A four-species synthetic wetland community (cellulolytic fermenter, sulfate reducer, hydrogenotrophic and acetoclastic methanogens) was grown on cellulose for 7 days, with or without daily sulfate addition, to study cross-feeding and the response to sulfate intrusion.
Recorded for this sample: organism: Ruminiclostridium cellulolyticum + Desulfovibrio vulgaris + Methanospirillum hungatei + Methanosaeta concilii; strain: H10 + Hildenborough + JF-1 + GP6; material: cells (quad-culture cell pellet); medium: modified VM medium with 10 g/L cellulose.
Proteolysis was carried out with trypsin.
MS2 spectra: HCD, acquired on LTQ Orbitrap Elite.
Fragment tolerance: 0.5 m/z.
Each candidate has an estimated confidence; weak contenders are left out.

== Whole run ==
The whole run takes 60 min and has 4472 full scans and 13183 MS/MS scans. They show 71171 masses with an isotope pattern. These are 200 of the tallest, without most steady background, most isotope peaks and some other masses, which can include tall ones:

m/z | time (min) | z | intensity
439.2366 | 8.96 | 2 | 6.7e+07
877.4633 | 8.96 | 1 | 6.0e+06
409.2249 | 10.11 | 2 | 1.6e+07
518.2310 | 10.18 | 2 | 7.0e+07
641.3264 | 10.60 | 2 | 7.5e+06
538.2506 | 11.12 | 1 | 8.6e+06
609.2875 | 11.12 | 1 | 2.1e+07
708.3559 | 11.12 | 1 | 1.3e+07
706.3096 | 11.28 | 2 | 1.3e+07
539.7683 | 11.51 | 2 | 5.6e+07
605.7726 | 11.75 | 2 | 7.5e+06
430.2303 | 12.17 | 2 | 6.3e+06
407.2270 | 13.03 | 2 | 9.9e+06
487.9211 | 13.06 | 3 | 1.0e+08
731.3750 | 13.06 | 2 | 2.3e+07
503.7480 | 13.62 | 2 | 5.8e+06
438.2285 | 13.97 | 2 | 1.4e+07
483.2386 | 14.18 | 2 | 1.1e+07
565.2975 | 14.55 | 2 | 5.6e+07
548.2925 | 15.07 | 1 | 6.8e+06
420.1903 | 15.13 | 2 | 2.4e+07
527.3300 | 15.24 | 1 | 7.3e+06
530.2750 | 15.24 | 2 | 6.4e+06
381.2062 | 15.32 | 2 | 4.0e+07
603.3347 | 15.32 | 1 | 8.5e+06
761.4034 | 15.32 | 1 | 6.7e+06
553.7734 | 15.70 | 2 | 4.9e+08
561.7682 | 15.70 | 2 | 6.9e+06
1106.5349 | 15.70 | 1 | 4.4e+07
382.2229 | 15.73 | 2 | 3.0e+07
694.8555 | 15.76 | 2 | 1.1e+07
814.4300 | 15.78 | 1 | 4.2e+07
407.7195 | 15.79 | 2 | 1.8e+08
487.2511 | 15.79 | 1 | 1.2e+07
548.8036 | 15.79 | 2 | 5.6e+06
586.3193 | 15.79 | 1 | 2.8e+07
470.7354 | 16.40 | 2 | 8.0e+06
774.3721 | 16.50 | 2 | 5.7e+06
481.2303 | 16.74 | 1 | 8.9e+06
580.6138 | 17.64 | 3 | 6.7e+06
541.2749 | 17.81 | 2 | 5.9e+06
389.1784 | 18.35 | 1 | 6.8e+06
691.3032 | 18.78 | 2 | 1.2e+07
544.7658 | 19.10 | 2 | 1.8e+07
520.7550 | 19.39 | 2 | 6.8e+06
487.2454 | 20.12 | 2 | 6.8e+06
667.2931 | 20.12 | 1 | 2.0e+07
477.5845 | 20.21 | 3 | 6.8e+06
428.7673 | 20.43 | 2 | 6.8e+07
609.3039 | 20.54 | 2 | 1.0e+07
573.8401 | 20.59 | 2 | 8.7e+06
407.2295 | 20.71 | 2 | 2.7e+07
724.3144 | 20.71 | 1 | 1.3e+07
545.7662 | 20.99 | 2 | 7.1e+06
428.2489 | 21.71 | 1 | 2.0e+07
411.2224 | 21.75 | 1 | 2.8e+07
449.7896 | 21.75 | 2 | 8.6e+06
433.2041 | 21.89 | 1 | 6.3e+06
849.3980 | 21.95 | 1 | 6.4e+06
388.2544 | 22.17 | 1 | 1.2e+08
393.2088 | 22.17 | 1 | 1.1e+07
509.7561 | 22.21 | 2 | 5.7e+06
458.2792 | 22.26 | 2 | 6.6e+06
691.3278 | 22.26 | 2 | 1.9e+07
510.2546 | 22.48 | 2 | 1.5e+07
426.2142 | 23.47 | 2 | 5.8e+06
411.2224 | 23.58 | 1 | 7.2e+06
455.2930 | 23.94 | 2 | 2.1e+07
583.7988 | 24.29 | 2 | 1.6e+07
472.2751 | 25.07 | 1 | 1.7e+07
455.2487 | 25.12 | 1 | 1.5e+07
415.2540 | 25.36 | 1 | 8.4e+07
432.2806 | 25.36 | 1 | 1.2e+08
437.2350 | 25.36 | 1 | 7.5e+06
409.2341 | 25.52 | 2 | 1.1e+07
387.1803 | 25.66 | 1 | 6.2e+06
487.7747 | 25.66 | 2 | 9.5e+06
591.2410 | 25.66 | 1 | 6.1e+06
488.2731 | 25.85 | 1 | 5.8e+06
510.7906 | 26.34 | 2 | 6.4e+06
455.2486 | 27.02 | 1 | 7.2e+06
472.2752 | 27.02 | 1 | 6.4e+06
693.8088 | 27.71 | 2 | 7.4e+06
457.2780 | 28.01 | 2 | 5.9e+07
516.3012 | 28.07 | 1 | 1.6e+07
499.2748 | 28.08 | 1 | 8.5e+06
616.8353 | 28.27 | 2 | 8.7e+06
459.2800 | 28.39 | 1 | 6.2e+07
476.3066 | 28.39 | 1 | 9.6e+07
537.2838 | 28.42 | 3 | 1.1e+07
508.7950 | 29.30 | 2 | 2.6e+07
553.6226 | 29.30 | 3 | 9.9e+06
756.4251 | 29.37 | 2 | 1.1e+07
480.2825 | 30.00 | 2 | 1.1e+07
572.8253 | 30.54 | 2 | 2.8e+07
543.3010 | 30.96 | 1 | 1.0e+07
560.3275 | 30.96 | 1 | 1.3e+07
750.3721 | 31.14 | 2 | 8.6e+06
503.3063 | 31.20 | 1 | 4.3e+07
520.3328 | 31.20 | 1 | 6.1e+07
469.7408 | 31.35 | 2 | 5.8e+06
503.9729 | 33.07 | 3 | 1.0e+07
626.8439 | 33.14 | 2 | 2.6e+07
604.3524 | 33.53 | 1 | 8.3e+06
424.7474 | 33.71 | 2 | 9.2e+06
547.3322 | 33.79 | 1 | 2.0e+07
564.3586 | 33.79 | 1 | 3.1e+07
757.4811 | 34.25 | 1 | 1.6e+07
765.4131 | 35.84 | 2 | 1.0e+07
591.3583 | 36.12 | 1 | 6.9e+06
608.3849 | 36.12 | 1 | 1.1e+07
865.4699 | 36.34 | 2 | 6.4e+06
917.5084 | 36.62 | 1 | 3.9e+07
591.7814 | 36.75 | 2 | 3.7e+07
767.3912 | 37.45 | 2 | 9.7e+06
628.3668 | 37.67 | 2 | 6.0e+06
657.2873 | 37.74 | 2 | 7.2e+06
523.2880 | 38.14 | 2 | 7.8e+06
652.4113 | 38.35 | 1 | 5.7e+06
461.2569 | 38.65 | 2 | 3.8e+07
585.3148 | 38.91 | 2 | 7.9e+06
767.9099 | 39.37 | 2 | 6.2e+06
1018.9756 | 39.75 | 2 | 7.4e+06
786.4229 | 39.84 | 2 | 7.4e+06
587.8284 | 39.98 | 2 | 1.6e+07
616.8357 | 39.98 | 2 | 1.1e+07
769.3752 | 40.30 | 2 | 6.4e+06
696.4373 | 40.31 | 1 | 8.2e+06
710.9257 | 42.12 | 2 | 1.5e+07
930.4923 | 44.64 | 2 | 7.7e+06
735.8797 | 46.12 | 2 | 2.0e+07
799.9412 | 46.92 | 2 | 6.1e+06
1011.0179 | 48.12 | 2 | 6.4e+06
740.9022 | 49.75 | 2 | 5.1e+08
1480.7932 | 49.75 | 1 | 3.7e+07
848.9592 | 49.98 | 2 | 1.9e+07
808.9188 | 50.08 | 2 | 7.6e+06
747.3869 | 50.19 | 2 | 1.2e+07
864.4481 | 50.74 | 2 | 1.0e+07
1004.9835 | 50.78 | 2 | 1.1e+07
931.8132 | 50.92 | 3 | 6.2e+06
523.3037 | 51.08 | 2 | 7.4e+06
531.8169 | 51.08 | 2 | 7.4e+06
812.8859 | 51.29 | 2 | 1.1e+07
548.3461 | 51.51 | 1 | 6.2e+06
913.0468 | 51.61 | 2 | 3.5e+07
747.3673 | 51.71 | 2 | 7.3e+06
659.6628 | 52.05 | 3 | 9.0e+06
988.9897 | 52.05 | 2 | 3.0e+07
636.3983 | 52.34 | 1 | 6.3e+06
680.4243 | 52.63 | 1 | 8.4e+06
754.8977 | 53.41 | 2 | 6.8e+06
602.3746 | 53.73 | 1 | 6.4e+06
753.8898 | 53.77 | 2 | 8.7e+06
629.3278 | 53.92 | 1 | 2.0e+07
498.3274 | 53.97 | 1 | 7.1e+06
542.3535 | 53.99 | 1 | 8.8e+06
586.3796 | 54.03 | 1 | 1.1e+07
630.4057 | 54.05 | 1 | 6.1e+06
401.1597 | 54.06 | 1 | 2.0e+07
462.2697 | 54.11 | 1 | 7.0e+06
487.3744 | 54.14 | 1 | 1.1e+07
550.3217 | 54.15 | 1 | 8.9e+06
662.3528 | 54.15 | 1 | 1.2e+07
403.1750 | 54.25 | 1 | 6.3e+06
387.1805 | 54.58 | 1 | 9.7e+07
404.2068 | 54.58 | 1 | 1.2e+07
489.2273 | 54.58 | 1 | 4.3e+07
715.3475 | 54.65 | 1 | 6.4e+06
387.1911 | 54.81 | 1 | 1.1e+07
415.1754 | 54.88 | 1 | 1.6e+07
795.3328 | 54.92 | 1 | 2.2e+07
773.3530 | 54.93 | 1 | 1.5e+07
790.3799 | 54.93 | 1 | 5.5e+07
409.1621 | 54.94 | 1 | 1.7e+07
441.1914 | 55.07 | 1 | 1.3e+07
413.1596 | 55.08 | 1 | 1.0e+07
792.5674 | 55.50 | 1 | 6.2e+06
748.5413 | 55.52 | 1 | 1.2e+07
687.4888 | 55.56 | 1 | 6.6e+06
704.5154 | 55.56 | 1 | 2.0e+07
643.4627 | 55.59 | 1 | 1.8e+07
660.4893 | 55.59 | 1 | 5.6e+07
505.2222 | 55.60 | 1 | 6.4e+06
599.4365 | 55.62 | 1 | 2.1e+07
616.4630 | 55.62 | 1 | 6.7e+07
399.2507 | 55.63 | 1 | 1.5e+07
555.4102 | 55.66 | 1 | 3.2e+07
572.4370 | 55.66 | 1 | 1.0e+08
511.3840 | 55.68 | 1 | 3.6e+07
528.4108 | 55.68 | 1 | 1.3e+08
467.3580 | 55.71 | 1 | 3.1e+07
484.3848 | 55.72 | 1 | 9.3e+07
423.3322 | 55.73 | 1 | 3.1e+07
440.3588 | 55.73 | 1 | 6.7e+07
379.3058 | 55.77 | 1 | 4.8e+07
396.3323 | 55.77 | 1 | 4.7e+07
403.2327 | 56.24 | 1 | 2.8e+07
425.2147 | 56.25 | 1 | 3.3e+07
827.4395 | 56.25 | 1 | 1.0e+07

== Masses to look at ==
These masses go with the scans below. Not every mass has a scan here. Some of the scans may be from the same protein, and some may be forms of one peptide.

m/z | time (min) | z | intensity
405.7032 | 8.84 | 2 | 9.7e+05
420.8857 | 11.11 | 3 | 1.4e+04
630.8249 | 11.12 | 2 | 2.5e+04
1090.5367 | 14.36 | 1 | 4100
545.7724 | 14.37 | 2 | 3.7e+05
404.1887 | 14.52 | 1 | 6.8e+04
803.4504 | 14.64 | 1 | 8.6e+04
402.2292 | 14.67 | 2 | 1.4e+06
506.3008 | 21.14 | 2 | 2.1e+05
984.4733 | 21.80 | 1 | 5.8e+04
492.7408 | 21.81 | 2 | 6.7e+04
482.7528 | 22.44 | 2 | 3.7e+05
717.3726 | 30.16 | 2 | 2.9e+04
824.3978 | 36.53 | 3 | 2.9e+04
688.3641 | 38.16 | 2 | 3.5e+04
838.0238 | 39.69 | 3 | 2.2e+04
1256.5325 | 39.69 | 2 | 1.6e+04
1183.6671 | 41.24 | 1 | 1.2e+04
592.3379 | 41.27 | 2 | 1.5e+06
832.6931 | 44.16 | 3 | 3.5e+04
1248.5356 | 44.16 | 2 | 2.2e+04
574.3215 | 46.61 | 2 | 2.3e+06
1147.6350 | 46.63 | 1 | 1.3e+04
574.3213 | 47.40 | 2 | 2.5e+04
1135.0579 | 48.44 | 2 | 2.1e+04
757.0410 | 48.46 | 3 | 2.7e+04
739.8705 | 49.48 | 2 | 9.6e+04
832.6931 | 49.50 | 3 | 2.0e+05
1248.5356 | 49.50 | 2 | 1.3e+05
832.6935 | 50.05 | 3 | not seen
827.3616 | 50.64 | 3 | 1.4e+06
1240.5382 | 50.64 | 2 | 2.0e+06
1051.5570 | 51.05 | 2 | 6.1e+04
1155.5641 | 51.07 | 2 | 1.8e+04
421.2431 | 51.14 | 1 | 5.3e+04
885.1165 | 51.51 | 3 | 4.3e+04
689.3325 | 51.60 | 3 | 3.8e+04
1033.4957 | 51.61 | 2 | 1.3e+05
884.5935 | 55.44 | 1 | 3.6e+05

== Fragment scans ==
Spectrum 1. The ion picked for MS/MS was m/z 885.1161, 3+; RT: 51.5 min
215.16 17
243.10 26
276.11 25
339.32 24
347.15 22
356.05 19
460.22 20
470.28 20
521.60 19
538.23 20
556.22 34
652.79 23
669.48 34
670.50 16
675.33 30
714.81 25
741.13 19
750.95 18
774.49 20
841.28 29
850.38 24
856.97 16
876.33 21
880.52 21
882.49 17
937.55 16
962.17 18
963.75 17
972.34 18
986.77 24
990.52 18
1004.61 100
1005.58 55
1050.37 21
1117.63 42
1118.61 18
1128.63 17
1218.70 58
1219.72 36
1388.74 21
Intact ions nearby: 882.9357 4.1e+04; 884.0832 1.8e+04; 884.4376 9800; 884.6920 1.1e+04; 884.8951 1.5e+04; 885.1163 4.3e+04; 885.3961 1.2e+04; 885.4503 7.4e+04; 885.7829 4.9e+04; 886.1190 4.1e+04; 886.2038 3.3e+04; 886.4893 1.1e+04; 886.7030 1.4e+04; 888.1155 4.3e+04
Peak labels: {"y(3) +EAK": 347.15, "y(4) +L": 460.22, "y(6) +SQ": 675.33, "y(7) +V": 774.49, "y(9) +DD": 1004.61, "y(10) +L": 1117.63, "y(13) +GLT": 1388.74, "b(2) +EI": 243.10, "b(5) +NQA": 556.22, "b(6) +I": 669.48, "b(9) +GTY": 990.52, "b(3)-H2O": 339.32, "b(5)-H2O": 538.23, "b(9)-H2O": 972.34, "b(12)-H2O++": 652.79, "a(2)": 215.16, "y(11) or b(22)++": 1218.70, "b(6) 13C": 670.50, "y(9) 13C": 1005.58, "y(10) 13C": 1118.61}
Sequence: EINQAIGTYFQGLTLDDVSQLEAK [confident, 99%]
Source protein: Flagellar protein FliL (Ccel_2040, B8I3P3)

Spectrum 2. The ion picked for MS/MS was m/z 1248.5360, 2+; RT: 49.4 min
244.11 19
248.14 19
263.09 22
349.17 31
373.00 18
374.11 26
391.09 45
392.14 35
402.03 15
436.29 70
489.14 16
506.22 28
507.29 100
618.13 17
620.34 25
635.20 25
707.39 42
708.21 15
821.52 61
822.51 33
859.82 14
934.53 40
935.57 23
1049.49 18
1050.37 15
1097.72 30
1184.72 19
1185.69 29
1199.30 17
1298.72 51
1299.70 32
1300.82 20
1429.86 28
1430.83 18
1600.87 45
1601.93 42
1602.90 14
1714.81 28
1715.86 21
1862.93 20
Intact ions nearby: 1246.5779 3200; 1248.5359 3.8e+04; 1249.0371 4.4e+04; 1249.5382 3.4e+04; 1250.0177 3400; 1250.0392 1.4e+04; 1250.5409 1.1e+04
Peak labels: {"y(2) +TK": 248.14, "y(3) +T": 349.17, "y(4) +S": 436.29, "y(5) +A": 507.29, "y(6) +L": 620.34, "y(7) +S": 707.39, "y(8) +N": 821.52, "y(9) +L": 934.53, "y(10) +Y": 1097.72, "y(11) +S": 1184.72, "y(12) +N": 1298.72, "y(13) +M": 1429.86, "y(15) +GN": 1600.87, "y(16) +N": 1714.81, "b(2) +NE": 244.11, "b(3) +M(ox)": 391.09, "b(4) +D": 506.22, "b(5) +E": 635.20, "b(3)-H2O": 373.00, "b(3)-NH3": 374.11, "b(4)-NH3": 489.14, "b(5)-NH3": 618.13, "b(9)-H2O": 1049.49, "y(7) 13C": 708.21, "y(8) 13C": 822.51, "y(9) 13C": 935.57, "y(12) 13C": 1299.70, "y(13) 13C": 1430.83, "y(15) 13C": 1601.93, "y(16) 13C": 1715.86}
Sequence: NEM(ox)DEFNGNMNSYLNSLASTTK [confident, 99%]
Source protein: PpiC-type peptidyl-prolyl cis-trans isomerase (Ccel_0751, B8I7X2)

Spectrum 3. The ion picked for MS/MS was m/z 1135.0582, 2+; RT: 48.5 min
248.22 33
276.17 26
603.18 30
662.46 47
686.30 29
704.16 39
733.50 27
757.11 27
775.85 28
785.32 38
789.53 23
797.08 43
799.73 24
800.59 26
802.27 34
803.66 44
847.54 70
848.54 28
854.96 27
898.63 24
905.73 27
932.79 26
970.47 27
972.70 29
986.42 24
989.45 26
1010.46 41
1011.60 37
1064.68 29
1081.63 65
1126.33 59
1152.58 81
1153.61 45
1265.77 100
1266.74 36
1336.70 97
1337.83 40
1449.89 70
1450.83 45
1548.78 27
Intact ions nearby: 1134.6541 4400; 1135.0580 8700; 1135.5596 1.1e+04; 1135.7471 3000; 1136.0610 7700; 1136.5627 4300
Peak labels: {"y(7)": 662.46, "y(8) +A": 733.50, "y(9) +N": 847.54, "y(10) +Y": 1010.46, "y(11) +A": 1081.63, "y(12) +A": 1152.58, "y(13) +L": 1265.77, "y(14) +A": 1336.70, "y(15) +L": 1449.89, "y(16) +V": 1548.78, "b(2) +QF": 276.17, "y(11)-NH3": 1064.68, "b(9)-H2O": 986.42, "y(2) or a(2)": 248.22, "precursor-H2O++": 1126.33, "y(9) 13C": 848.54, "y(12) 13C": 1153.61, "y(13) 13C": 1266.74, "y(14) 13C": 1337.83, "y(15) 13C": 1450.83}
Sequence: QFDNDTVLALAAYNAGSGNVTK [confident, 99%]
Source protein: Lytic transglycosylase catalytic (Ccel_2073, B8I3Y5)

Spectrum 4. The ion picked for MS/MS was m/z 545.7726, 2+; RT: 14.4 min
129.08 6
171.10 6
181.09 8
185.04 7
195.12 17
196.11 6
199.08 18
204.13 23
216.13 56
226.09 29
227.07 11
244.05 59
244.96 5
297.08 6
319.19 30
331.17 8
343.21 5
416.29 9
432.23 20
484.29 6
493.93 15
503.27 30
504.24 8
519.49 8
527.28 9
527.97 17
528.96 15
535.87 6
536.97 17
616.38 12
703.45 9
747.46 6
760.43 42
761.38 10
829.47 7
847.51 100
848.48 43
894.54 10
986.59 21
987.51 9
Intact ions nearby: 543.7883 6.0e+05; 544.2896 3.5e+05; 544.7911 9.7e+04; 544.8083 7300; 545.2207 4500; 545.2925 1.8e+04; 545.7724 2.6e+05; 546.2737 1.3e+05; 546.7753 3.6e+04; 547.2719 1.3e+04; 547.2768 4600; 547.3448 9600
Peak labels: {"y(2) +GK": 204.13, "y(3) +D": 319.19, "y(4) +I": 432.23, "y(5) +A": 503.27, "y(6) +I": 616.38, "y(7) +S": 703.45, "y(8) +G": 760.43, "y(9) +S": 847.51, "b(2) +NE": 244.05, "b(3) +S": 331.17, "y(1)-H2O": 129.08, "y(7)-H2O++": 343.21, "y(9)-H2O": 829.47, "b(2)-H2O": 226.09, "a(2)": 216.13, "precursor-H2O++": 536.97, "y(5) 13C": 504.24, "y(8) 13C": 761.38, "y(9) 13C": 848.48}
Sequence: NESGSIAIDGK [confident, 99%]
Source protein: ABC transporter related (Ccel_2605, B8I6U1)

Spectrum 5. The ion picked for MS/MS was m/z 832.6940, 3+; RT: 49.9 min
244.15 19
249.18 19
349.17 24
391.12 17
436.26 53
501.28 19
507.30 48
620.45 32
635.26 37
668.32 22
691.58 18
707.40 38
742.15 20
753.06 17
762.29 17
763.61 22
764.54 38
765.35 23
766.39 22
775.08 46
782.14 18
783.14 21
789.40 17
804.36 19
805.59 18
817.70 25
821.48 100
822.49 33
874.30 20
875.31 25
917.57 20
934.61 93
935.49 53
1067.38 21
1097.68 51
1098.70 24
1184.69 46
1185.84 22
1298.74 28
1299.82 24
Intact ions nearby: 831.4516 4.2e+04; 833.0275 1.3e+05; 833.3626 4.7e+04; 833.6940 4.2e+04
The same neutral mass as scan 2, in a different charge state and at about the same time. The peaks in common include scan 2's y(5), y(6), y(7), y(8), y(9), y(10), y(11) and y(12).
Peak labels: {"y(3) +TTK": 349.17, "y(4) +S": 436.26, "y(5) +A": 507.30, "y(6) +L": 620.45, "y(7) +S": 707.40, "y(8) +N": 821.48, "y(9) +L": 934.61, "y(10) +Y": 1097.68, "y(11) +S": 1184.69, "y(12) +N": 1298.74, "b(2) +NE": 244.15, "b(3) +M(ox)": 391.12, "b(5) +DE": 635.26, "b(9)": 1067.38, "y(9)-NH3": 917.57, "y(14)-H2O++": 763.61, "b(12)-H2O++": 691.58, "b(13)++ or b(6)": 782.14, "y(8) 13C": 822.49, "y(9) 13C": 935.49, "y(10) 13C": 1098.70, "y(11) 13C": 1185.84, "y(12) 13C": 1299.82}
Sequence: NEM(ox)DEFNGNMNSYLNSLASTTK [probable, 90%]; else NEMDEFNGNM(ox)NSYLNSLASTTK [unlikely, 10%]
Source protein: PpiC-type peptidyl-prolyl cis-trans isomerase (Ccel_0751, B8I7X2)

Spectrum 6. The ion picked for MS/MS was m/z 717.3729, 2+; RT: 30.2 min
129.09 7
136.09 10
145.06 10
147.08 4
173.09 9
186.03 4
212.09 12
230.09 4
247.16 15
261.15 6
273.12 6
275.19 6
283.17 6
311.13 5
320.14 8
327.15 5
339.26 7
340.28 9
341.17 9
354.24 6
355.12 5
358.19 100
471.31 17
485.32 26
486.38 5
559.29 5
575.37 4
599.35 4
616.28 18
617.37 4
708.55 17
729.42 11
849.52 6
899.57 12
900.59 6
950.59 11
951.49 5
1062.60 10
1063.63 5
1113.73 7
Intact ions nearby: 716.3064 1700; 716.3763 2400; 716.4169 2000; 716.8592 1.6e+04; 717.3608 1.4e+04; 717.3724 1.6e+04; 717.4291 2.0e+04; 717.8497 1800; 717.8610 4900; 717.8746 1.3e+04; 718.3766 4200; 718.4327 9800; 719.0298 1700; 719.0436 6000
Peak labels: {"y(1) +K": 147.08, "y(6)": 559.29, "y(7) +G": 616.28, "y(8) +L": 729.42, "y(10) +GL": 899.57, "y(11) +Y": 1062.60, "b(2) +QG": 186.03, "b(3) +S": 273.12, "y(1)-H2O": 129.09, "y(7)-NH3": 599.35, "b(4)-H2O": 354.24, "b(6)-NH3": 575.37, "precursor-H2O++": 708.55, "imm. Y": 136.09, "y(7) 13C": 617.37, "y(10) 13C": 900.59, "y(11) 13C": 1063.63}
Sequence: QGSVYGLLGPNGSGK [confident, 99%]
Source protein: ABC transporter related (Ccel_2605, B8I6U1)

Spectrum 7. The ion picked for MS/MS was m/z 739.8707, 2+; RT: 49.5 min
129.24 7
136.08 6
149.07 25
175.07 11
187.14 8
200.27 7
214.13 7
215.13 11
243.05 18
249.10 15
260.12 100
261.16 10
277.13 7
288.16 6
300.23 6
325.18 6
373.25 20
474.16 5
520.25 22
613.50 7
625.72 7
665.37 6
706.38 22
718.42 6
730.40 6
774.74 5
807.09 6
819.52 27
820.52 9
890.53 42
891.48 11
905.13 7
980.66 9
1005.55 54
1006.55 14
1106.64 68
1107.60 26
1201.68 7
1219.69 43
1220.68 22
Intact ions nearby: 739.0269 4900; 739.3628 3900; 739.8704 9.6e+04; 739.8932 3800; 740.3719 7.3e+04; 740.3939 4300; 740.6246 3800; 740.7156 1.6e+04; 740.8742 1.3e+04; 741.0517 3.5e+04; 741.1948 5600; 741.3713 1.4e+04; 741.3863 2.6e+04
Peak labels: {"y(1) +R": 175.07, "y(4) +MLT": 520.25, "y(6) +AD": 706.38, "y(7) +I": 819.52, "y(8) +A": 890.53, "y(9) +D": 1005.55, "y(10) +T": 1106.64, "y(11) +I": 1219.69, "b(2) +MQ": 260.12, "b(3) +I": 373.25, "b(4) +T": 474.16, "y(11)-H2O": 1201.68, "y(12)-H2O++": 665.37, "b(2)-NH3": 243.05, "y(7) 13C": 820.52, "y(8) 13C": 891.48, "y(9) 13C": 1006.55, "y(10) 13C": 1107.60, "y(11) 13C": 1220.68}
Sequence: MQITDAIADMLTR [confident, 99%]
Source protein: Small ribosomal subunit protein uS8 (rpsH, B8I7Z3)

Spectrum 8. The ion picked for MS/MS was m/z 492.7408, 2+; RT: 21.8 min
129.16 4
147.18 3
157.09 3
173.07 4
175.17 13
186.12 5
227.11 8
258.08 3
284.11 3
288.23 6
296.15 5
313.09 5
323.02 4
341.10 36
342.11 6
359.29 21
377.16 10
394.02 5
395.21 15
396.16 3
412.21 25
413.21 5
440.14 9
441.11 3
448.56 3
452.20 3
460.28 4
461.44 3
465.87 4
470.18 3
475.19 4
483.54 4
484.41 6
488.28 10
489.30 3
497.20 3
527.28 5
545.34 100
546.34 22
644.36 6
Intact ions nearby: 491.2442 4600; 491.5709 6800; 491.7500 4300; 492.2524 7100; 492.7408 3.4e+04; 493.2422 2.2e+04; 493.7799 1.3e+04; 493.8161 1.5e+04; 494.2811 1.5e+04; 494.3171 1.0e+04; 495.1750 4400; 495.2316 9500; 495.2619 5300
Peak labels: {"y(1) +R": 175.17, "y(2) +I": 288.23, "y(3) +A": 359.29, "y(4) +E": 488.28, "y(5) +G": 545.34, "y(6) +V": 644.36, "b(2) +(pyro)-QD": 227.11, "b(3) +N": 341.10, "b(4) +V": 440.14, "b(5) +G": 497.20, "y(1)-H2O": 157.09, "y(5)-H2O": 527.28, "a(3)": 313.09, "a(4)": 412.21, "b(4) 13C": 441.11, "y(4) 13C": 489.30, "y(5) 13C": 546.34}
Sequence: (pyro)-QDNVGEAIR [confident, 99%]
Source protein: Ribulose-phosphate 3-epimerase (rpe, B8I263)

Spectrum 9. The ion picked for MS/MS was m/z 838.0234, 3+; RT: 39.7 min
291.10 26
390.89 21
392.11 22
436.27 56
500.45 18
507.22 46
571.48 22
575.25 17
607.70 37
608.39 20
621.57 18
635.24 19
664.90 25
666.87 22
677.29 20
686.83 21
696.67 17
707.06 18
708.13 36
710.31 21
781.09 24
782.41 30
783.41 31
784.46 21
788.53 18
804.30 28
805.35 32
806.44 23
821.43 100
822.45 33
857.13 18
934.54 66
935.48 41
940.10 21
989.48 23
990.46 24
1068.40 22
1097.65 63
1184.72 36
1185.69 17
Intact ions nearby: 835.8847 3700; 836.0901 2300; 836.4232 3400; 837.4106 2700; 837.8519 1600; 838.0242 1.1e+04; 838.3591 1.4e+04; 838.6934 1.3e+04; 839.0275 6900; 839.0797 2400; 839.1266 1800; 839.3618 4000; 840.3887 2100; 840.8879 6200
Against scan 5, this peptide measures about 15.99 Da heavier. Recurring here: that scan's b(5), y(4), y(5), y(8), y(9), y(10) and y(11).
Peak labels: {"y(4)": 436.27, "y(5) +A": 507.22, "y(8) +NSL": 821.43, "y(9) +L": 934.54, "y(10) +Y": 1097.65, "y(11) +S": 1184.72, "b(5)": 635.24, "b(6) +F": 782.41, "b(10)++": 607.70, "b(11)++ +N": 664.90, "b(12)++ +S": 708.13, "y(16)-H2O++": 857.13, "y(8) 13C": 822.45, "y(9) 13C": 935.48, "y(11) 13C": 1185.69}
Sequence: NEM(ox)DEFNGNM(ox)NSYLNSLASTTK [probable, 90%]
Source protein: PpiC-type peptidyl-prolyl cis-trans isomerase (Ccel_0751, B8I7X2)

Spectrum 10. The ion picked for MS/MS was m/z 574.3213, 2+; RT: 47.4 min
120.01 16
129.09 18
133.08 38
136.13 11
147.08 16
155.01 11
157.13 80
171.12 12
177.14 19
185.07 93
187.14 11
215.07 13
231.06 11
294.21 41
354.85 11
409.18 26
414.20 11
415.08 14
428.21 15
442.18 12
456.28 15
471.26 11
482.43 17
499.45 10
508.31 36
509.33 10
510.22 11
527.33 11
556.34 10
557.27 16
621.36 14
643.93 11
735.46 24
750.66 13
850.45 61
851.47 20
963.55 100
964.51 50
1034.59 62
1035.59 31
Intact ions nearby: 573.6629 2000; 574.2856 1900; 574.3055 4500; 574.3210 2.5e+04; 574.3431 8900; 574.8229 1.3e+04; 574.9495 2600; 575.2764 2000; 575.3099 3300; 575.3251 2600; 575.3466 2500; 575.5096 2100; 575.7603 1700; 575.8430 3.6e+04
Peak labels: {"y(1) +K": 147.08, "y(2) +F": 294.21, "y(3) +D": 409.18, "y(4) +V": 508.31, "y(5) +I": 621.36, "y(6) +N": 735.46, "y(7) +D": 850.45, "y(8) +L": 963.55, "y(8)++": 482.43, "y(9) +A": 1034.59, "b(2) +IA": 185.07, "b(5) +LDN": 527.33, "y(1)-H2O": 129.09, "b(5)-NH3": 510.22, "a(2)": 157.13, "imm. F": 120.01, "y(7) 13C": 851.47, "y(8) 13C": 964.51, "y(9) 13C": 1035.59}
Sequence: IALDNIVDFK [confident, 99%]
Source protein: PpiC-type peptidyl-prolyl cis-trans isomerase (Ccel_0751, B8I7X2)

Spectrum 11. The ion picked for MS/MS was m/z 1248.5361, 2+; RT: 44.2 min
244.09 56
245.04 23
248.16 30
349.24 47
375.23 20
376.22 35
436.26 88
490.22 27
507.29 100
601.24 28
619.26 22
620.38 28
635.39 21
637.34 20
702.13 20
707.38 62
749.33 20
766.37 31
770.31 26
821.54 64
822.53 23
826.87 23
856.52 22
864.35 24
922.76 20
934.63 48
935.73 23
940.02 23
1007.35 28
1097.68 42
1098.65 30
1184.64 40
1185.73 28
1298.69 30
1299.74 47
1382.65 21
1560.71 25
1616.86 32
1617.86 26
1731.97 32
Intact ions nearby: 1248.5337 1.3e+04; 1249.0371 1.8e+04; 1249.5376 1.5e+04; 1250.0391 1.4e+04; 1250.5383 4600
Same precursor as scan 2, but 5 min earlier. A modification may sit on another residue here, which would move the fragments between the two sites. Shared peaks include scan 2's y(5), y(6), y(7), y(8), y(9), y(10), y(11) and y(12).
Peak labels: {"y(2) +TK": 248.16, "y(3) +T": 349.24, "y(4) +S": 436.26, "y(5) +A": 507.29, "y(6) +L": 620.38, "y(7) +S": 707.38, "y(8) +N": 821.54, "y(9) +L": 934.63, "y(10) +Y": 1097.68, "y(11) +S": 1184.64, "y(12) +N": 1298.69, "y(15) +GNM(ox)": 1616.86, "b(2) +NE": 244.09, "b(3) +M": 375.23, "b(4) +D": 490.22, "b(5) +E": 619.26, "b(6) +F": 766.37, "b(5)-H2O": 601.24, "b(6)-NH3": 749.33, "y(8) 13C": 822.53, "y(9) 13C": 935.73, "y(10) 13C": 1098.65, "y(11) 13C": 1185.73, "y(15) 13C": 1617.86}
Sequence: NEMDEFNGNM(ox)NSYLNSLASTTK [confident, 99%]
Source protein: PpiC-type peptidyl-prolyl cis-trans isomerase (Ccel_0751, B8I7X2)

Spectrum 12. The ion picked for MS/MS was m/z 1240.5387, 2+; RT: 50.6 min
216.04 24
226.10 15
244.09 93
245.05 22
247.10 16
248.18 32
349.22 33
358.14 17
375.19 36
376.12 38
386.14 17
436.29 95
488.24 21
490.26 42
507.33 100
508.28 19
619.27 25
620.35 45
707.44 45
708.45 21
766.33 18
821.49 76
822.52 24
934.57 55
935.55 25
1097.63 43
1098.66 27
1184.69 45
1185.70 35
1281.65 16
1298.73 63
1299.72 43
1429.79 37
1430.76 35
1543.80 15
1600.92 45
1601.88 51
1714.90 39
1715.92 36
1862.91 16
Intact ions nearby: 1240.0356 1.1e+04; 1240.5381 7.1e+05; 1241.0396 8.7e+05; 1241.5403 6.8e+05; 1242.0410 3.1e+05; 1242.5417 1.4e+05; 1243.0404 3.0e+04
Compared with scan 2, this peptide measures about 15.99 Da lighter. The peaks in common include that scan's y(8), y(9), y(10), y(11), y(12), y(13), y(15) and y(16). Shifted by that mass: scan 2's b(3) to 375.19, b(4) to 490.26, b(5) to 619.27.
Peak labels: {"y(2) +TK": 248.18, "y(3) +T": 349.22, "y(4) +S": 436.29, "y(5) +A": 507.33, "y(6) +L": 620.35, "y(7) +S": 707.44, "y(8) +N": 821.49, "y(9) +L": 934.57, "y(10) +Y": 1097.63, "y(11) +S": 1184.69, "y(12) +N": 1298.73, "y(13) +M": 1429.79, "y(14) +N": 1543.80, "y(15) +G": 1600.92, "y(16) +N": 1714.90, "b(2) +NE": 244.09, "b(3) +M": 375.19, "b(4) +D": 490.26, "b(5) +E": 619.27, "b(6) +F": 766.33, "y(12)-NH3": 1281.65, "b(2)-H2O": 226.10, "b(3)-NH3": 358.14, "a(2)": 216.04, "y(5) 13C": 508.28, "y(7) 13C": 708.45, "y(8) 13C": 822.52, "y(9) 13C": 935.55, "y(10) 13C": 1098.66, "y(11) 13C": 1185.70, "y(12) 13C": 1299.72, "y(13) 13C": 1430.76, "y(15) 13C": 1601.88, "y(16) 13C": 1715.92}
Sequence: NEMDEFNGNMNSYLNSLASTTK [confident, 99%]
Source protein: PpiC-type peptidyl-prolyl cis-trans isomerase (Ccel_0751, B8I7X2)

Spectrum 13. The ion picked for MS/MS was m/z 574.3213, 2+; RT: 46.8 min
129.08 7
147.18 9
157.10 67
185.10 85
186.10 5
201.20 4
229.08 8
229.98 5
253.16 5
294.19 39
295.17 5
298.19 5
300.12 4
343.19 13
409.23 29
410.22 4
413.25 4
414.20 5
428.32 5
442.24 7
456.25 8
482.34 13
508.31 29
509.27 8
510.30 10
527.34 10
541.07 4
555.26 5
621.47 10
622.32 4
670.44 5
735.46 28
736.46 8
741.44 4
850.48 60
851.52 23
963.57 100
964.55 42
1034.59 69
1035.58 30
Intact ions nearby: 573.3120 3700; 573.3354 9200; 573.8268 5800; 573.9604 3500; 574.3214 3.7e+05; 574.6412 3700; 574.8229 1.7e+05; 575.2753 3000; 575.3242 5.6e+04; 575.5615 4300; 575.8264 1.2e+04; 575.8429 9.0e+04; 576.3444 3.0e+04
The same precursor as scan 10. Shared peaks include scan 10's y(3), y(4), y(5), y(6), y(7), y(8), y(8)++ and y(9).
Peak labels: {"y(1) +K": 147.18, "y(2) +F": 294.19, "y(3) +D": 409.23, "y(4) +V": 508.31, "y(5) +I": 621.47, "y(6) +N": 735.46, "y(7) +D": 850.48, "y(8) +L": 963.57, "y(8)++": 482.34, "y(9) +A": 1034.59, "b(2) +IA": 185.10, "b(3) +L": 298.19, "b(4) +D": 413.25, "b(5) +N": 527.34, "y(1)-H2O": 129.08, "b(5)-NH3": 510.30, "a(2)": 157.10, "y(3) 13C": 410.22, "y(6) 13C": 736.46, "y(7) 13C": 851.52, "y(8) 13C": 964.55, "y(9) 13C": 1035.58}
Sequence: IALDNIVDFK [confident, 99%]
Source protein: PpiC-type peptidyl-prolyl cis-trans isomerase (Ccel_0751, B8I7X2)

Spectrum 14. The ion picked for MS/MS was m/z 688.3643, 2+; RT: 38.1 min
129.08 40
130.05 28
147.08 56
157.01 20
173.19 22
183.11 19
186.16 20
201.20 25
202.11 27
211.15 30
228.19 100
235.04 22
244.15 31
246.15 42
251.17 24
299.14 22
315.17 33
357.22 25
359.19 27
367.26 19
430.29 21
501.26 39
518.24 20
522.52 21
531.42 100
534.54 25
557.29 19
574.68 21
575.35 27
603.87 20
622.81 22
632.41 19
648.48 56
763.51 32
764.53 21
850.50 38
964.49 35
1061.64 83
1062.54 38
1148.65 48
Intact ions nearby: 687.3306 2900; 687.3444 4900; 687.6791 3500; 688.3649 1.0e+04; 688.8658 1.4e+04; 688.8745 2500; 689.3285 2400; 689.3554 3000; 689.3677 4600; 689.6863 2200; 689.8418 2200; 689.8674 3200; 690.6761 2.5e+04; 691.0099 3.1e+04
Peak labels: {"y(1) +K": 147.08, "y(2) +V": 246.15, "y(3) +L": 359.19, "y(4) +A": 430.29, "y(5) +A": 501.26, "y(6) +F": 648.48, "y(7) +D": 763.51, "y(8) +S": 850.50, "y(9) +N": 964.49, "y(10) +P": 1061.64, "y(10)++": 531.42, "y(11) +S": 1148.65, "y(11)++": 574.68, "b(2) +IN": 228.19, "b(3) +S": 315.17, "y(1)-H2O": 129.08, "y(10)-H2O++": 522.52, "y(12)-H2O++": 622.81, "b(2)-NH3": 211.15, "y(10) 13C": 1062.54}
Sequence: INSPNSDFAALVK [confident, 99%]
Source protein: PpiC-type peptidyl-prolyl cis-trans isomerase (Ccel_0751, B8I7X2)

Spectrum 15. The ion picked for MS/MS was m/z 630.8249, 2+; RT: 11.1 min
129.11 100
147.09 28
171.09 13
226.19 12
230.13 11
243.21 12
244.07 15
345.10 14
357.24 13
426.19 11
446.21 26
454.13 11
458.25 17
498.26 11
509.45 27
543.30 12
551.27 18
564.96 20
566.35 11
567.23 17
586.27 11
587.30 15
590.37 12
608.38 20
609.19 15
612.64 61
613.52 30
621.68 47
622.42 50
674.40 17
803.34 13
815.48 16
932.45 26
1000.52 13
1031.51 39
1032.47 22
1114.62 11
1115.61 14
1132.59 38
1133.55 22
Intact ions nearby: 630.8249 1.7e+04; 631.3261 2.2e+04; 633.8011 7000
Peak labels: {"y(1) +K": 147.09, "y(4) +NAN": 446.21, "y(6) +LD": 674.40, "y(7) +E": 803.34, "y(8) +E": 932.45, "y(9) +V": 1031.51, "y(10) +T": 1132.59, "b(2) +KT": 230.13, "b(4) +VE": 458.25, "b(5) +E": 587.30, "b(7) +LD": 815.48, "b(9) +NA": 1000.52, "b(10) +N": 1114.62, "y(1)-H2O": 129.11, "y(2)-H2O": 243.21, "y(2)-NH3": 244.07, "y(5)-H2O": 543.30, "y(10)-NH3": 1115.61, "precursor-H2O++": 621.68, "y(9) 13C": 1032.47, "y(10) 13C": 1133.55}
Sequence: KTVEELDNANK [confident, 99%]
Source protein: Methyl-accepting chemotaxis sensory transducer (Ccel_2874, B8I868)

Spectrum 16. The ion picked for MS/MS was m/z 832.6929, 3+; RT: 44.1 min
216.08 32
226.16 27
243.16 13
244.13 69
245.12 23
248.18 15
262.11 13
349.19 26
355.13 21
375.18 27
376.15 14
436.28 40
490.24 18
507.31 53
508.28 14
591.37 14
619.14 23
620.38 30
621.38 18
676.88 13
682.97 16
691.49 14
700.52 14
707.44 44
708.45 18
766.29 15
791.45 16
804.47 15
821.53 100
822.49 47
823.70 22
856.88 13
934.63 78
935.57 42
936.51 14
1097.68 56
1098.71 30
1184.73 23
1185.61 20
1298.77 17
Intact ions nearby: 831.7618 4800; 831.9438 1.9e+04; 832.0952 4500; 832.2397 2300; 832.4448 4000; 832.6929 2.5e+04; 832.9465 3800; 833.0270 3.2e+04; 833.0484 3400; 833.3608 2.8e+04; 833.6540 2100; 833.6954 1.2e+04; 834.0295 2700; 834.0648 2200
Same neutral mass as scan 2, at another charge, but 5 min earlier. A modification may sit on another residue here, which would move the fragments between the two sites. Shared peaks include that scan's y(5), y(6), y(7), y(8), y(9), y(10), y(11) and y(12).
Peak labels: {"y(2) +TK": 248.18, "y(3) +T": 349.19, "y(4) +S": 436.28, "y(5) +A": 507.31, "y(6) +L": 620.38, "y(7) +S": 707.44, "y(8) +N": 821.53, "y(9) +L": 934.63, "y(10) +Y": 1097.68, "y(11) +S": 1184.73, "y(12) +N": 1298.77, "b(2) +NE": 244.13, "b(3) +M": 375.18, "b(4) +D": 490.24, "b(5) +E": 619.14, "b(6) +F": 766.29, "b(12)++": 700.52, "y(8)-NH3": 804.47, "b(2)-H2O": 226.16, "b(12)-H2O++": 691.49, "a(2)": 216.08, "y(5) 13C": 508.28, "y(7) 13C": 708.45, "y(8) 13C": 822.49, "y(9) 13C": 935.57, "y(10) 13C": 1098.71, "y(11) 13C": 1185.61}
Sequence: NEMDEFNGNM(ox)NSYLNSLASTTK [confident, 99%]
Source protein: PpiC-type peptidyl-prolyl cis-trans isomerase (Ccel_0751, B8I7X2)

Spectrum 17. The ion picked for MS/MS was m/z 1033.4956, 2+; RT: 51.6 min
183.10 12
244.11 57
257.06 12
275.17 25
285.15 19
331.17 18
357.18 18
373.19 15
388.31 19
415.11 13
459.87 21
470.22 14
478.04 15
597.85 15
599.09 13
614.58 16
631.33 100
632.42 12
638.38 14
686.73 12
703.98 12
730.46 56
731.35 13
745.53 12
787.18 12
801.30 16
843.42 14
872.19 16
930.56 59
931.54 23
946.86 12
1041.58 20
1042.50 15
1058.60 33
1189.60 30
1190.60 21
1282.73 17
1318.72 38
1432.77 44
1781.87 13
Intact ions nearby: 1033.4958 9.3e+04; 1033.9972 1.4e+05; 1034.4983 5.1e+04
Peak labels: {"y(2) +QK": 275.17, "y(3) +L": 388.31, "y(5) +NE": 631.33, "y(6) +V": 730.46, "y(7) +L": 843.42, "y(8) +S": 930.56, "y(9) +Q": 1058.60, "y(10) +M": 1189.60, "y(11) +E": 1318.72, "y(12) +N": 1432.77, "y(15) +DSF": 1781.87, "b(3) +GVQ": 285.15, "y(9)-NH3": 1041.58, "b(5)-NH3": 470.22, "a(3) or y(2)-H2O": 257.06, "y(5) 13C": 632.42, "y(8) 13C": 931.54, "y(9)-NH3 13C": 1042.50, "y(10) 13C": 1190.60}
Sequence: GVQDSFNEMQSLVNELQK [confident, 99%]
Source protein: Methyl-accepting chemotaxis sensory transducer (Ccel_2874, B8I868)

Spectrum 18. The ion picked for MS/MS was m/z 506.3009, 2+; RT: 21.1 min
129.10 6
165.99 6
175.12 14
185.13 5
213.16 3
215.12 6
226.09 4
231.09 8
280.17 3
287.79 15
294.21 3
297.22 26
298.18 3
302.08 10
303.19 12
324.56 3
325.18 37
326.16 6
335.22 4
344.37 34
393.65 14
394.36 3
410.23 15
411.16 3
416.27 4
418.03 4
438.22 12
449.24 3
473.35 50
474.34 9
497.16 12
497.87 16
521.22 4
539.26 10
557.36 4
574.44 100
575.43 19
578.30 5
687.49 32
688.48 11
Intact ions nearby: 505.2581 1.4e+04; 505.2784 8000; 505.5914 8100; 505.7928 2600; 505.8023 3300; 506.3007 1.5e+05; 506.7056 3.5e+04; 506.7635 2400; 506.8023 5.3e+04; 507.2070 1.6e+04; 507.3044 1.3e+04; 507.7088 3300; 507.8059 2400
Peak labels: {"y(1) +R": 175.12, "y(2) +K": 303.19, "y(3) +I": 416.27, "y(4) +G": 473.35, "y(5) +T": 574.44, "y(5)++": 287.79, "y(6) +I": 687.49, "y(6)++": 344.37, "b(2) +(pyro)-QN": 226.09, "b(3) +V": 325.18, "b(4) +I": 438.22, "b(5) +T": 539.26, "y(5)-NH3": 557.36, "b(5)-H2O": 521.22, "b(6)-H2O": 578.30, "a(3)": 297.22, "a(4) or b(8)-H2O++": 410.23, "precursor-H2O++": 497.16, "y(4) 13C": 474.34, "y(5) 13C": 575.43, "y(6) 13C": 688.48}
Sequence: (pyro)-QNVITGIKR [confident, 99%]
Source protein: Small ribosomal subunit protein uS8 (rpsH, B8I7Z3)

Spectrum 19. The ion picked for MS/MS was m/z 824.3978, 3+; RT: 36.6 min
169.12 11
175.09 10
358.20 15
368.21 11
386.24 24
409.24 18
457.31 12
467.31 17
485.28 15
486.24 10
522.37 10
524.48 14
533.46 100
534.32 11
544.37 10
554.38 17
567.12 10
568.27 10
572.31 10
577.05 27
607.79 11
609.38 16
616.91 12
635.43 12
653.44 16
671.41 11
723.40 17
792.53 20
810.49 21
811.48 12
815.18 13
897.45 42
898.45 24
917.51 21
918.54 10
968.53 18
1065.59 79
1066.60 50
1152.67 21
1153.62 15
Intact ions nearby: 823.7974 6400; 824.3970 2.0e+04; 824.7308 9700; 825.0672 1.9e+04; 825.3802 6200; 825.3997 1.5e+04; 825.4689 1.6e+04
Peak labels: none
Sequence: no peptide assigned

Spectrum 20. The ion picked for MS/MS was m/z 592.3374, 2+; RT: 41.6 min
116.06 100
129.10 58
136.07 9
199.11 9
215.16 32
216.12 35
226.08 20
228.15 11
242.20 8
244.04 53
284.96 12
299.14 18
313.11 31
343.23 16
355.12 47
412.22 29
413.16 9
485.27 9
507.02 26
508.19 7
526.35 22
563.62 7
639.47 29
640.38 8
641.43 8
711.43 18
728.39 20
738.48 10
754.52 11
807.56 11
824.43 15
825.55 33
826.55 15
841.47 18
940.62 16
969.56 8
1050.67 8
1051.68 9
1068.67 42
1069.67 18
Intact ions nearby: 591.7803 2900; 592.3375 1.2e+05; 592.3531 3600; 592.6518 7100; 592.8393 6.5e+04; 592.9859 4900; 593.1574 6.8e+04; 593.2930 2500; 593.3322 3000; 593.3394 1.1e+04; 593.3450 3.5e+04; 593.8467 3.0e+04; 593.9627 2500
Peak labels: {"y(1) +P": 116.06, "y(2) +V": 215.16, "y(3) +K": 343.23, "y(6) +NAI": 641.43, "y(7) +L": 754.52, "y(9) +SV": 940.62, "y(10) +E": 1069.67, "b(2) +NE": 244.04, "b(7)": 728.39, "b(8) +I": 841.47, "b(9) +K": 969.56, "b(9)++": 485.27, "b(10) +V": 1068.67, "b(2)-H2O": 226.08, "b(3)-H2O": 313.11, "b(4)-H2O": 412.22, "b(7)-NH3": 711.43, "b(8)-NH3": 824.43, "b(10)-H2O": 1050.67, "a(2)": 216.12, "y(10)-H2O or b(10)-NH3": 1051.68}
Sequence: NESVLNAIKVP [confident, 99%]
Source protein: PpiC-type peptidyl-prolyl cis-trans isomerase (Ccel_0751, B8I7X2)

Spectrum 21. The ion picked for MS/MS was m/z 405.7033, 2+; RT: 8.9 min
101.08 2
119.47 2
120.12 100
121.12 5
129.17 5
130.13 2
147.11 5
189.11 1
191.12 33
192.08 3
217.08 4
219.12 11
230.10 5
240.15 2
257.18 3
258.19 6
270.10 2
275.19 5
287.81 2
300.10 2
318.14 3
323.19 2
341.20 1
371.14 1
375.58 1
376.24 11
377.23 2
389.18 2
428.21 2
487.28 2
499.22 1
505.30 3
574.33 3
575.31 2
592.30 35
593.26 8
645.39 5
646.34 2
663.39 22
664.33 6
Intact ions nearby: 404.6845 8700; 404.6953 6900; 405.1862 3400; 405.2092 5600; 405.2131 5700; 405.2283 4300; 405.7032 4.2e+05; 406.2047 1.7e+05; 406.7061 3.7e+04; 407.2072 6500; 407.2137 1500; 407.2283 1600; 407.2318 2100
Peak labels: {"y(1) +K": 147.11, "y(2) +Q": 275.19, "y(3) +T": 376.24, "y(4) +E": 505.30, "y(5) +S": 592.30, "y(6) +A": 663.39, "b(2) +FA": 219.12, "b(6)": 664.33, "y(1)-H2O": 129.17, "y(2)-H2O": 257.18, "y(2)-NH3": 258.19, "y(5)-H2O": 574.33, "y(6)-H2O": 645.39, "a(2)": 191.12, "y(3) 13C": 377.23, "y(5) 13C": 593.26}
Sequence: FASETQK [confident, 99%]
Source protein: PpiC-type peptidyl-prolyl cis-trans isomerase (Ccel_0751, B8I7X2)

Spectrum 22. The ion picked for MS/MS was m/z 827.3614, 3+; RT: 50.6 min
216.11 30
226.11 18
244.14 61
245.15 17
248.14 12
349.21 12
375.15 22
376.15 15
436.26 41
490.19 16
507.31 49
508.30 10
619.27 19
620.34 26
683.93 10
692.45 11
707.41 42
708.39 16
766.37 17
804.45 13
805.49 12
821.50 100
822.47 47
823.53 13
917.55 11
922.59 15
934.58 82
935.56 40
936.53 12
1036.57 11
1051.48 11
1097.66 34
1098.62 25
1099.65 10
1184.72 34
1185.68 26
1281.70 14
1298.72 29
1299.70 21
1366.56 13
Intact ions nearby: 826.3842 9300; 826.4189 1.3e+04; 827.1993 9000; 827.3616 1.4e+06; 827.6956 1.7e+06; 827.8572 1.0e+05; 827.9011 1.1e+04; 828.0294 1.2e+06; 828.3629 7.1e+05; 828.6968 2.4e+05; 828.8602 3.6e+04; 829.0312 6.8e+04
Same neutral mass as scan 12, at another charge and at about the same time. The peaks in common include that scan's y(5), y(6), y(7), y(8), y(9), y(10), y(11) and y(12).
Peak labels: {"y(2) +TK": 248.14, "y(3) +T": 349.21, "y(4) +S": 436.26, "y(5) +A": 507.31, "y(6) +L": 620.34, "y(7) +S": 707.41, "y(8) +N": 821.50, "y(9) +L": 934.58, "y(10) +Y": 1097.66, "y(11) +S": 1184.72, "y(12) +N": 1298.72, "b(2) +NE": 244.14, "b(3) +M": 375.15, "b(4) +D": 490.19, "b(5) +E": 619.27, "b(6) +F": 766.37, "b(9) +NGN": 1051.48, "b(12)++ +MNS": 692.45, "y(8)-NH3": 804.45, "y(9)-NH3": 917.55, "y(12)-NH3": 1281.70, "b(2)-H2O": 226.11, "b(12)-NH3": 1366.56, "a(2)": 216.11, "y(5) 13C": 508.30, "y(7) 13C": 708.39, "y(8) 13C": 822.47, "y(9) 13C": 935.56, "y(10) 13C": 1098.62, "y(11) 13C": 1185.68, "y(12) 13C": 1299.70}
Sequence: NEMDEFNGNMNSYLNSLASTTK [confident, 99%]
Source protein: PpiC-type peptidyl-prolyl cis-trans isomerase (Ccel_0751, B8I7X2)

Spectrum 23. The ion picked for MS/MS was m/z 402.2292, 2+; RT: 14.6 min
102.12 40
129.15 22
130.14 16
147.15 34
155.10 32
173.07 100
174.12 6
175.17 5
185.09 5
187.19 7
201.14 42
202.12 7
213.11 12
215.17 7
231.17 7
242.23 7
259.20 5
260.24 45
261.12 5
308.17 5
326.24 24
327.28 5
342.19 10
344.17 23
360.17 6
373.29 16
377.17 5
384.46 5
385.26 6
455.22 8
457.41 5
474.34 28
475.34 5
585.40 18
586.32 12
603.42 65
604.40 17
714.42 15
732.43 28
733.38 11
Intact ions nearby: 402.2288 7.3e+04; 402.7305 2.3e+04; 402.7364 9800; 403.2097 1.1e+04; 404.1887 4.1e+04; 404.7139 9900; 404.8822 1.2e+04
Peak labels: {"y(1) +K": 147.15, "y(2) +L": 260.24, "y(3) +L": 373.29, "y(4) +T": 474.34, "y(5) +E": 603.42, "y(6) +E": 732.43, "b(2) +AE": 201.14, "y(1)-H2O": 129.15, "y(2)-H2O": 242.23, "y(4)-NH3": 457.41, "y(5)-H2O": 585.40, "y(6)-H2O": 714.42, "a(2)": 173.07, "y(4) 13C": 475.34, "y(5) 13C": 604.40, "y(6) 13C": 733.38}
Sequence: AEETLLK [confident, 99%]
Source protein: PpiC-type peptidyl-prolyl cis-trans isomerase (Ccel_0751, B8I7X2)

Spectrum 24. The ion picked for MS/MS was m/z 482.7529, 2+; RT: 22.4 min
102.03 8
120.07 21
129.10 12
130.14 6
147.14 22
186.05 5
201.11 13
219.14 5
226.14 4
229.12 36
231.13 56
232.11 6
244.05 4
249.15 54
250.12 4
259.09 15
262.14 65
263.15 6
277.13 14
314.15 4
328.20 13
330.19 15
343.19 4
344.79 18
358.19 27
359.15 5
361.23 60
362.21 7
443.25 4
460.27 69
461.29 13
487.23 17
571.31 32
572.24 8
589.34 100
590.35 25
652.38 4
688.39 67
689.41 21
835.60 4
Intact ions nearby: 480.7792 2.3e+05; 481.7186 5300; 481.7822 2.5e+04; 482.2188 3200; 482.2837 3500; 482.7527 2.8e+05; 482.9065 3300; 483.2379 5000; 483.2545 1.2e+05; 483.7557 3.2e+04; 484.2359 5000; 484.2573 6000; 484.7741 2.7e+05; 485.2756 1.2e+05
Peak labels: {"y(1) +K": 147.14, "y(2) +D": 262.14, "y(3) +V": 361.23, "y(4) +V": 460.27, "y(4)++": 231.13, "y(5) +E": 589.34, "y(6) +V": 688.39, "y(6)++": 344.79, "y(7) +F": 835.60, "b(2) +EF": 277.13, "y(1)-H2O": 129.10, "y(2)-H2O": 244.05, "y(3)-H2O": 343.19, "y(4)-NH3": 443.25, "b(2)-H2O": 259.09, "b(3)-H2O": 358.19, "b(4)-H2O": 487.23, "a(1)": 102.03, "a(2)": 249.15, "imm. F": 120.07, "y(3) 13C": 362.21, "y(4) 13C": 461.29, "y(5) 13C": 590.35, "y(6) 13C": 689.41}
Sequence: EFVEVVDK [confident, 99%]
Source protein: Methyl-accepting chemotaxis sensory transducer (Ccel_2874, B8I868)

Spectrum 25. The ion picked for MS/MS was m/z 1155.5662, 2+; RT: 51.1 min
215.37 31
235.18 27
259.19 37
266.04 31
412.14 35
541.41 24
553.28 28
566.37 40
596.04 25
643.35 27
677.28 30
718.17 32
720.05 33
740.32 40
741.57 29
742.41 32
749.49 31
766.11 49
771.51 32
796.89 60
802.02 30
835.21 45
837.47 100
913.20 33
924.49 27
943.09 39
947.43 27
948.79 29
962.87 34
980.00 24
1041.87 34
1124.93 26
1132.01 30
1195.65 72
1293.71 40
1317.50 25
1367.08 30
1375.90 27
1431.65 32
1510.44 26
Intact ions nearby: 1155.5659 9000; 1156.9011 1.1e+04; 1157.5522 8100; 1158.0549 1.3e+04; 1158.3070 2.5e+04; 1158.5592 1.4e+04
Peak labels: none
Sequence: no confident match

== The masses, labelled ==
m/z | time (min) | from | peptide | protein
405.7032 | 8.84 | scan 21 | FASETQK | PpiC-type peptidyl-prolyl cis-trans isomerase (B8I7X2)
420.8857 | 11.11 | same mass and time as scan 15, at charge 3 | KTVEELDNANK | Methyl-accepting chemotaxis sensory transducer (B8I868)
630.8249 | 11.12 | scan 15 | KTVEELDNANK | Methyl-accepting chemotaxis sensory transducer (B8I868)
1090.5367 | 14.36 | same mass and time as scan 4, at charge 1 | NESGSIAIDGK | ABC transporter related (B8I6U1)
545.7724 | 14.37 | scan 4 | NESGSIAIDGK | ABC transporter related (B8I6U1)
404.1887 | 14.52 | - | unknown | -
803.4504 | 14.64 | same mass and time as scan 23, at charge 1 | AEETLLK | PpiC-type peptidyl-prolyl cis-trans isomerase (B8I7X2)
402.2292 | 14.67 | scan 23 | AEETLLK | PpiC-type peptidyl-prolyl cis-trans isomerase (B8I7X2)
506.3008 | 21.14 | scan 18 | (pyro)-QNVITGIKR | rpsH
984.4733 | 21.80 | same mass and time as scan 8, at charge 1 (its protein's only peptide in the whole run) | (pyro)-QDNVGEAIR | rpe (rests on one peptide)
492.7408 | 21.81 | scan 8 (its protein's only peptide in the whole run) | (pyro)-QDNVGEAIR | rpe (rests on one peptide)
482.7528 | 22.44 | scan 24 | EFVEVVDK | Methyl-accepting chemotaxis sensory transducer (B8I868)
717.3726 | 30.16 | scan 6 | QGSVYGLLGPNGSGK | ABC transporter related (B8I6U1)
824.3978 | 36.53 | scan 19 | unknown | -
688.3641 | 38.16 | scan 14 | INSPNSDFAALVK | PpiC-type peptidyl-prolyl cis-trans isomerase (B8I7X2)
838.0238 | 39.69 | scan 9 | NEM(ox)DEFNGNM(ox)NSYLNSLASTTK | PpiC-type peptidyl-prolyl cis-trans isomerase (B8I7X2)
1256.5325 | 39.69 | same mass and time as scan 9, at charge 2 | NEM(ox)DEFNGNM(ox)NSYLNSLASTTK | PpiC-type peptidyl-prolyl cis-trans isomerase (B8I7X2)
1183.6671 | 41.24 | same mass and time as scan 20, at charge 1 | NESVLNAIKVP | PpiC-type peptidyl-prolyl cis-trans isomerase (B8I7X2)
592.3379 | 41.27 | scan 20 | NESVLNAIKVP | PpiC-type peptidyl-prolyl cis-trans isomerase (B8I7X2)
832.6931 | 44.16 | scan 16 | NEMDEFNGNM(ox)NSYLNSLASTTK | PpiC-type peptidyl-prolyl cis-trans isomerase (B8I7X2)
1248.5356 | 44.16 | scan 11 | NEMDEFNGNM(ox)NSYLNSLASTTK | PpiC-type peptidyl-prolyl cis-trans isomerase (B8I7X2)
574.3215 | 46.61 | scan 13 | IALDNIVDFK | PpiC-type peptidyl-prolyl cis-trans isomerase (B8I7X2)
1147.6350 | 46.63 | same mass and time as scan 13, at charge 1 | IALDNIVDFK | PpiC-type peptidyl-prolyl cis-trans isomerase (B8I7X2)
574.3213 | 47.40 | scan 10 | IALDNIVDFK | PpiC-type peptidyl-prolyl cis-trans isomerase (B8I7X2)
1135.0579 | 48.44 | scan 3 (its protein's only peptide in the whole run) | QFDNDTVLALAAYNAGSGNVTK | Lytic transglycosylase catalytic (B8I3Y5) (rests on one peptide)
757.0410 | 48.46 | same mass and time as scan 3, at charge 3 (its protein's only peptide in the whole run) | QFDNDTVLALAAYNAGSGNVTK | Lytic transglycosylase catalytic (B8I3Y5) (rests on one peptide)
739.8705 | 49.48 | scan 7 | MQITDAIADMLTR | rpsH
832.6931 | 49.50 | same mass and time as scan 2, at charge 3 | NEM(ox)DEFNGNMNSYLNSLASTTK | PpiC-type peptidyl-prolyl cis-trans isomerase (B8I7X2)
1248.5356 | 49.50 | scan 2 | NEM(ox)DEFNGNMNSYLNSLASTTK | PpiC-type peptidyl-prolyl cis-trans isomerase (B8I7X2)
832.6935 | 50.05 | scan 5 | NEM(ox)DEFNGNMNSYLNSLASTTK (site uncertain) | PpiC-type peptidyl-prolyl cis-trans isomerase (B8I7X2)
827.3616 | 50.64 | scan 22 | NEMDEFNGNMNSYLNSLASTTK | PpiC-type peptidyl-prolyl cis-trans isomerase (B8I7X2)
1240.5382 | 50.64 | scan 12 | NEMDEFNGNMNSYLNSLASTTK | PpiC-type peptidyl-prolyl cis-trans isomerase (B8I7X2)
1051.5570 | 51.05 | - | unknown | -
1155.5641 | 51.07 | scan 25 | unknown | -
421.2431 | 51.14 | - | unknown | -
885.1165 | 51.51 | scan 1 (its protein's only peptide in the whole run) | EINQAIGTYFQGLTLDDVSQLEAK | Flagellar protein FliL (B8I3P3) (rests on one peptide)
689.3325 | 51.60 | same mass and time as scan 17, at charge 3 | GVQDSFNEMQSLVNELQK | Methyl-accepting chemotaxis sensory transducer (B8I868)
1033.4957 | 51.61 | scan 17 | GVQDSFNEMQSLVNELQK | Methyl-accepting chemotaxis sensory transducer (B8I868)
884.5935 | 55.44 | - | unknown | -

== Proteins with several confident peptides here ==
- Scans 2, 5, 9, 10, 11, 12, 13, 14, 16, 20, 21, 22 and 23: 6 peptides of PpiC-type peptidyl-prolyl cis-trans isomerase (Ccel_0751, B8I7X2). These scans cover residues 90-99, 115-136, 166-172, 223-242 and 337-347 of its 347 residues.
- Scans 4 and 6: 2 peptides of ABC transporter related (Ccel_2605, B8I6U1). These scans cover residues 26-40 and 53-63 of its 299 residues.
- Scans 7 and 18: 2 peptides of Small ribosomal subunit protein uS8 (rpsH, B8I7Z3). These scans cover residues 1-13 and 70-78 of its 131 residues.
- Scans 15, 17 and 24: 3 peptides of Methyl-accepting chemotaxis sensory transducer (Ccel_2874, B8I868). These scans cover residues 103-113, 141-158 and 711-718 of its 771 residues.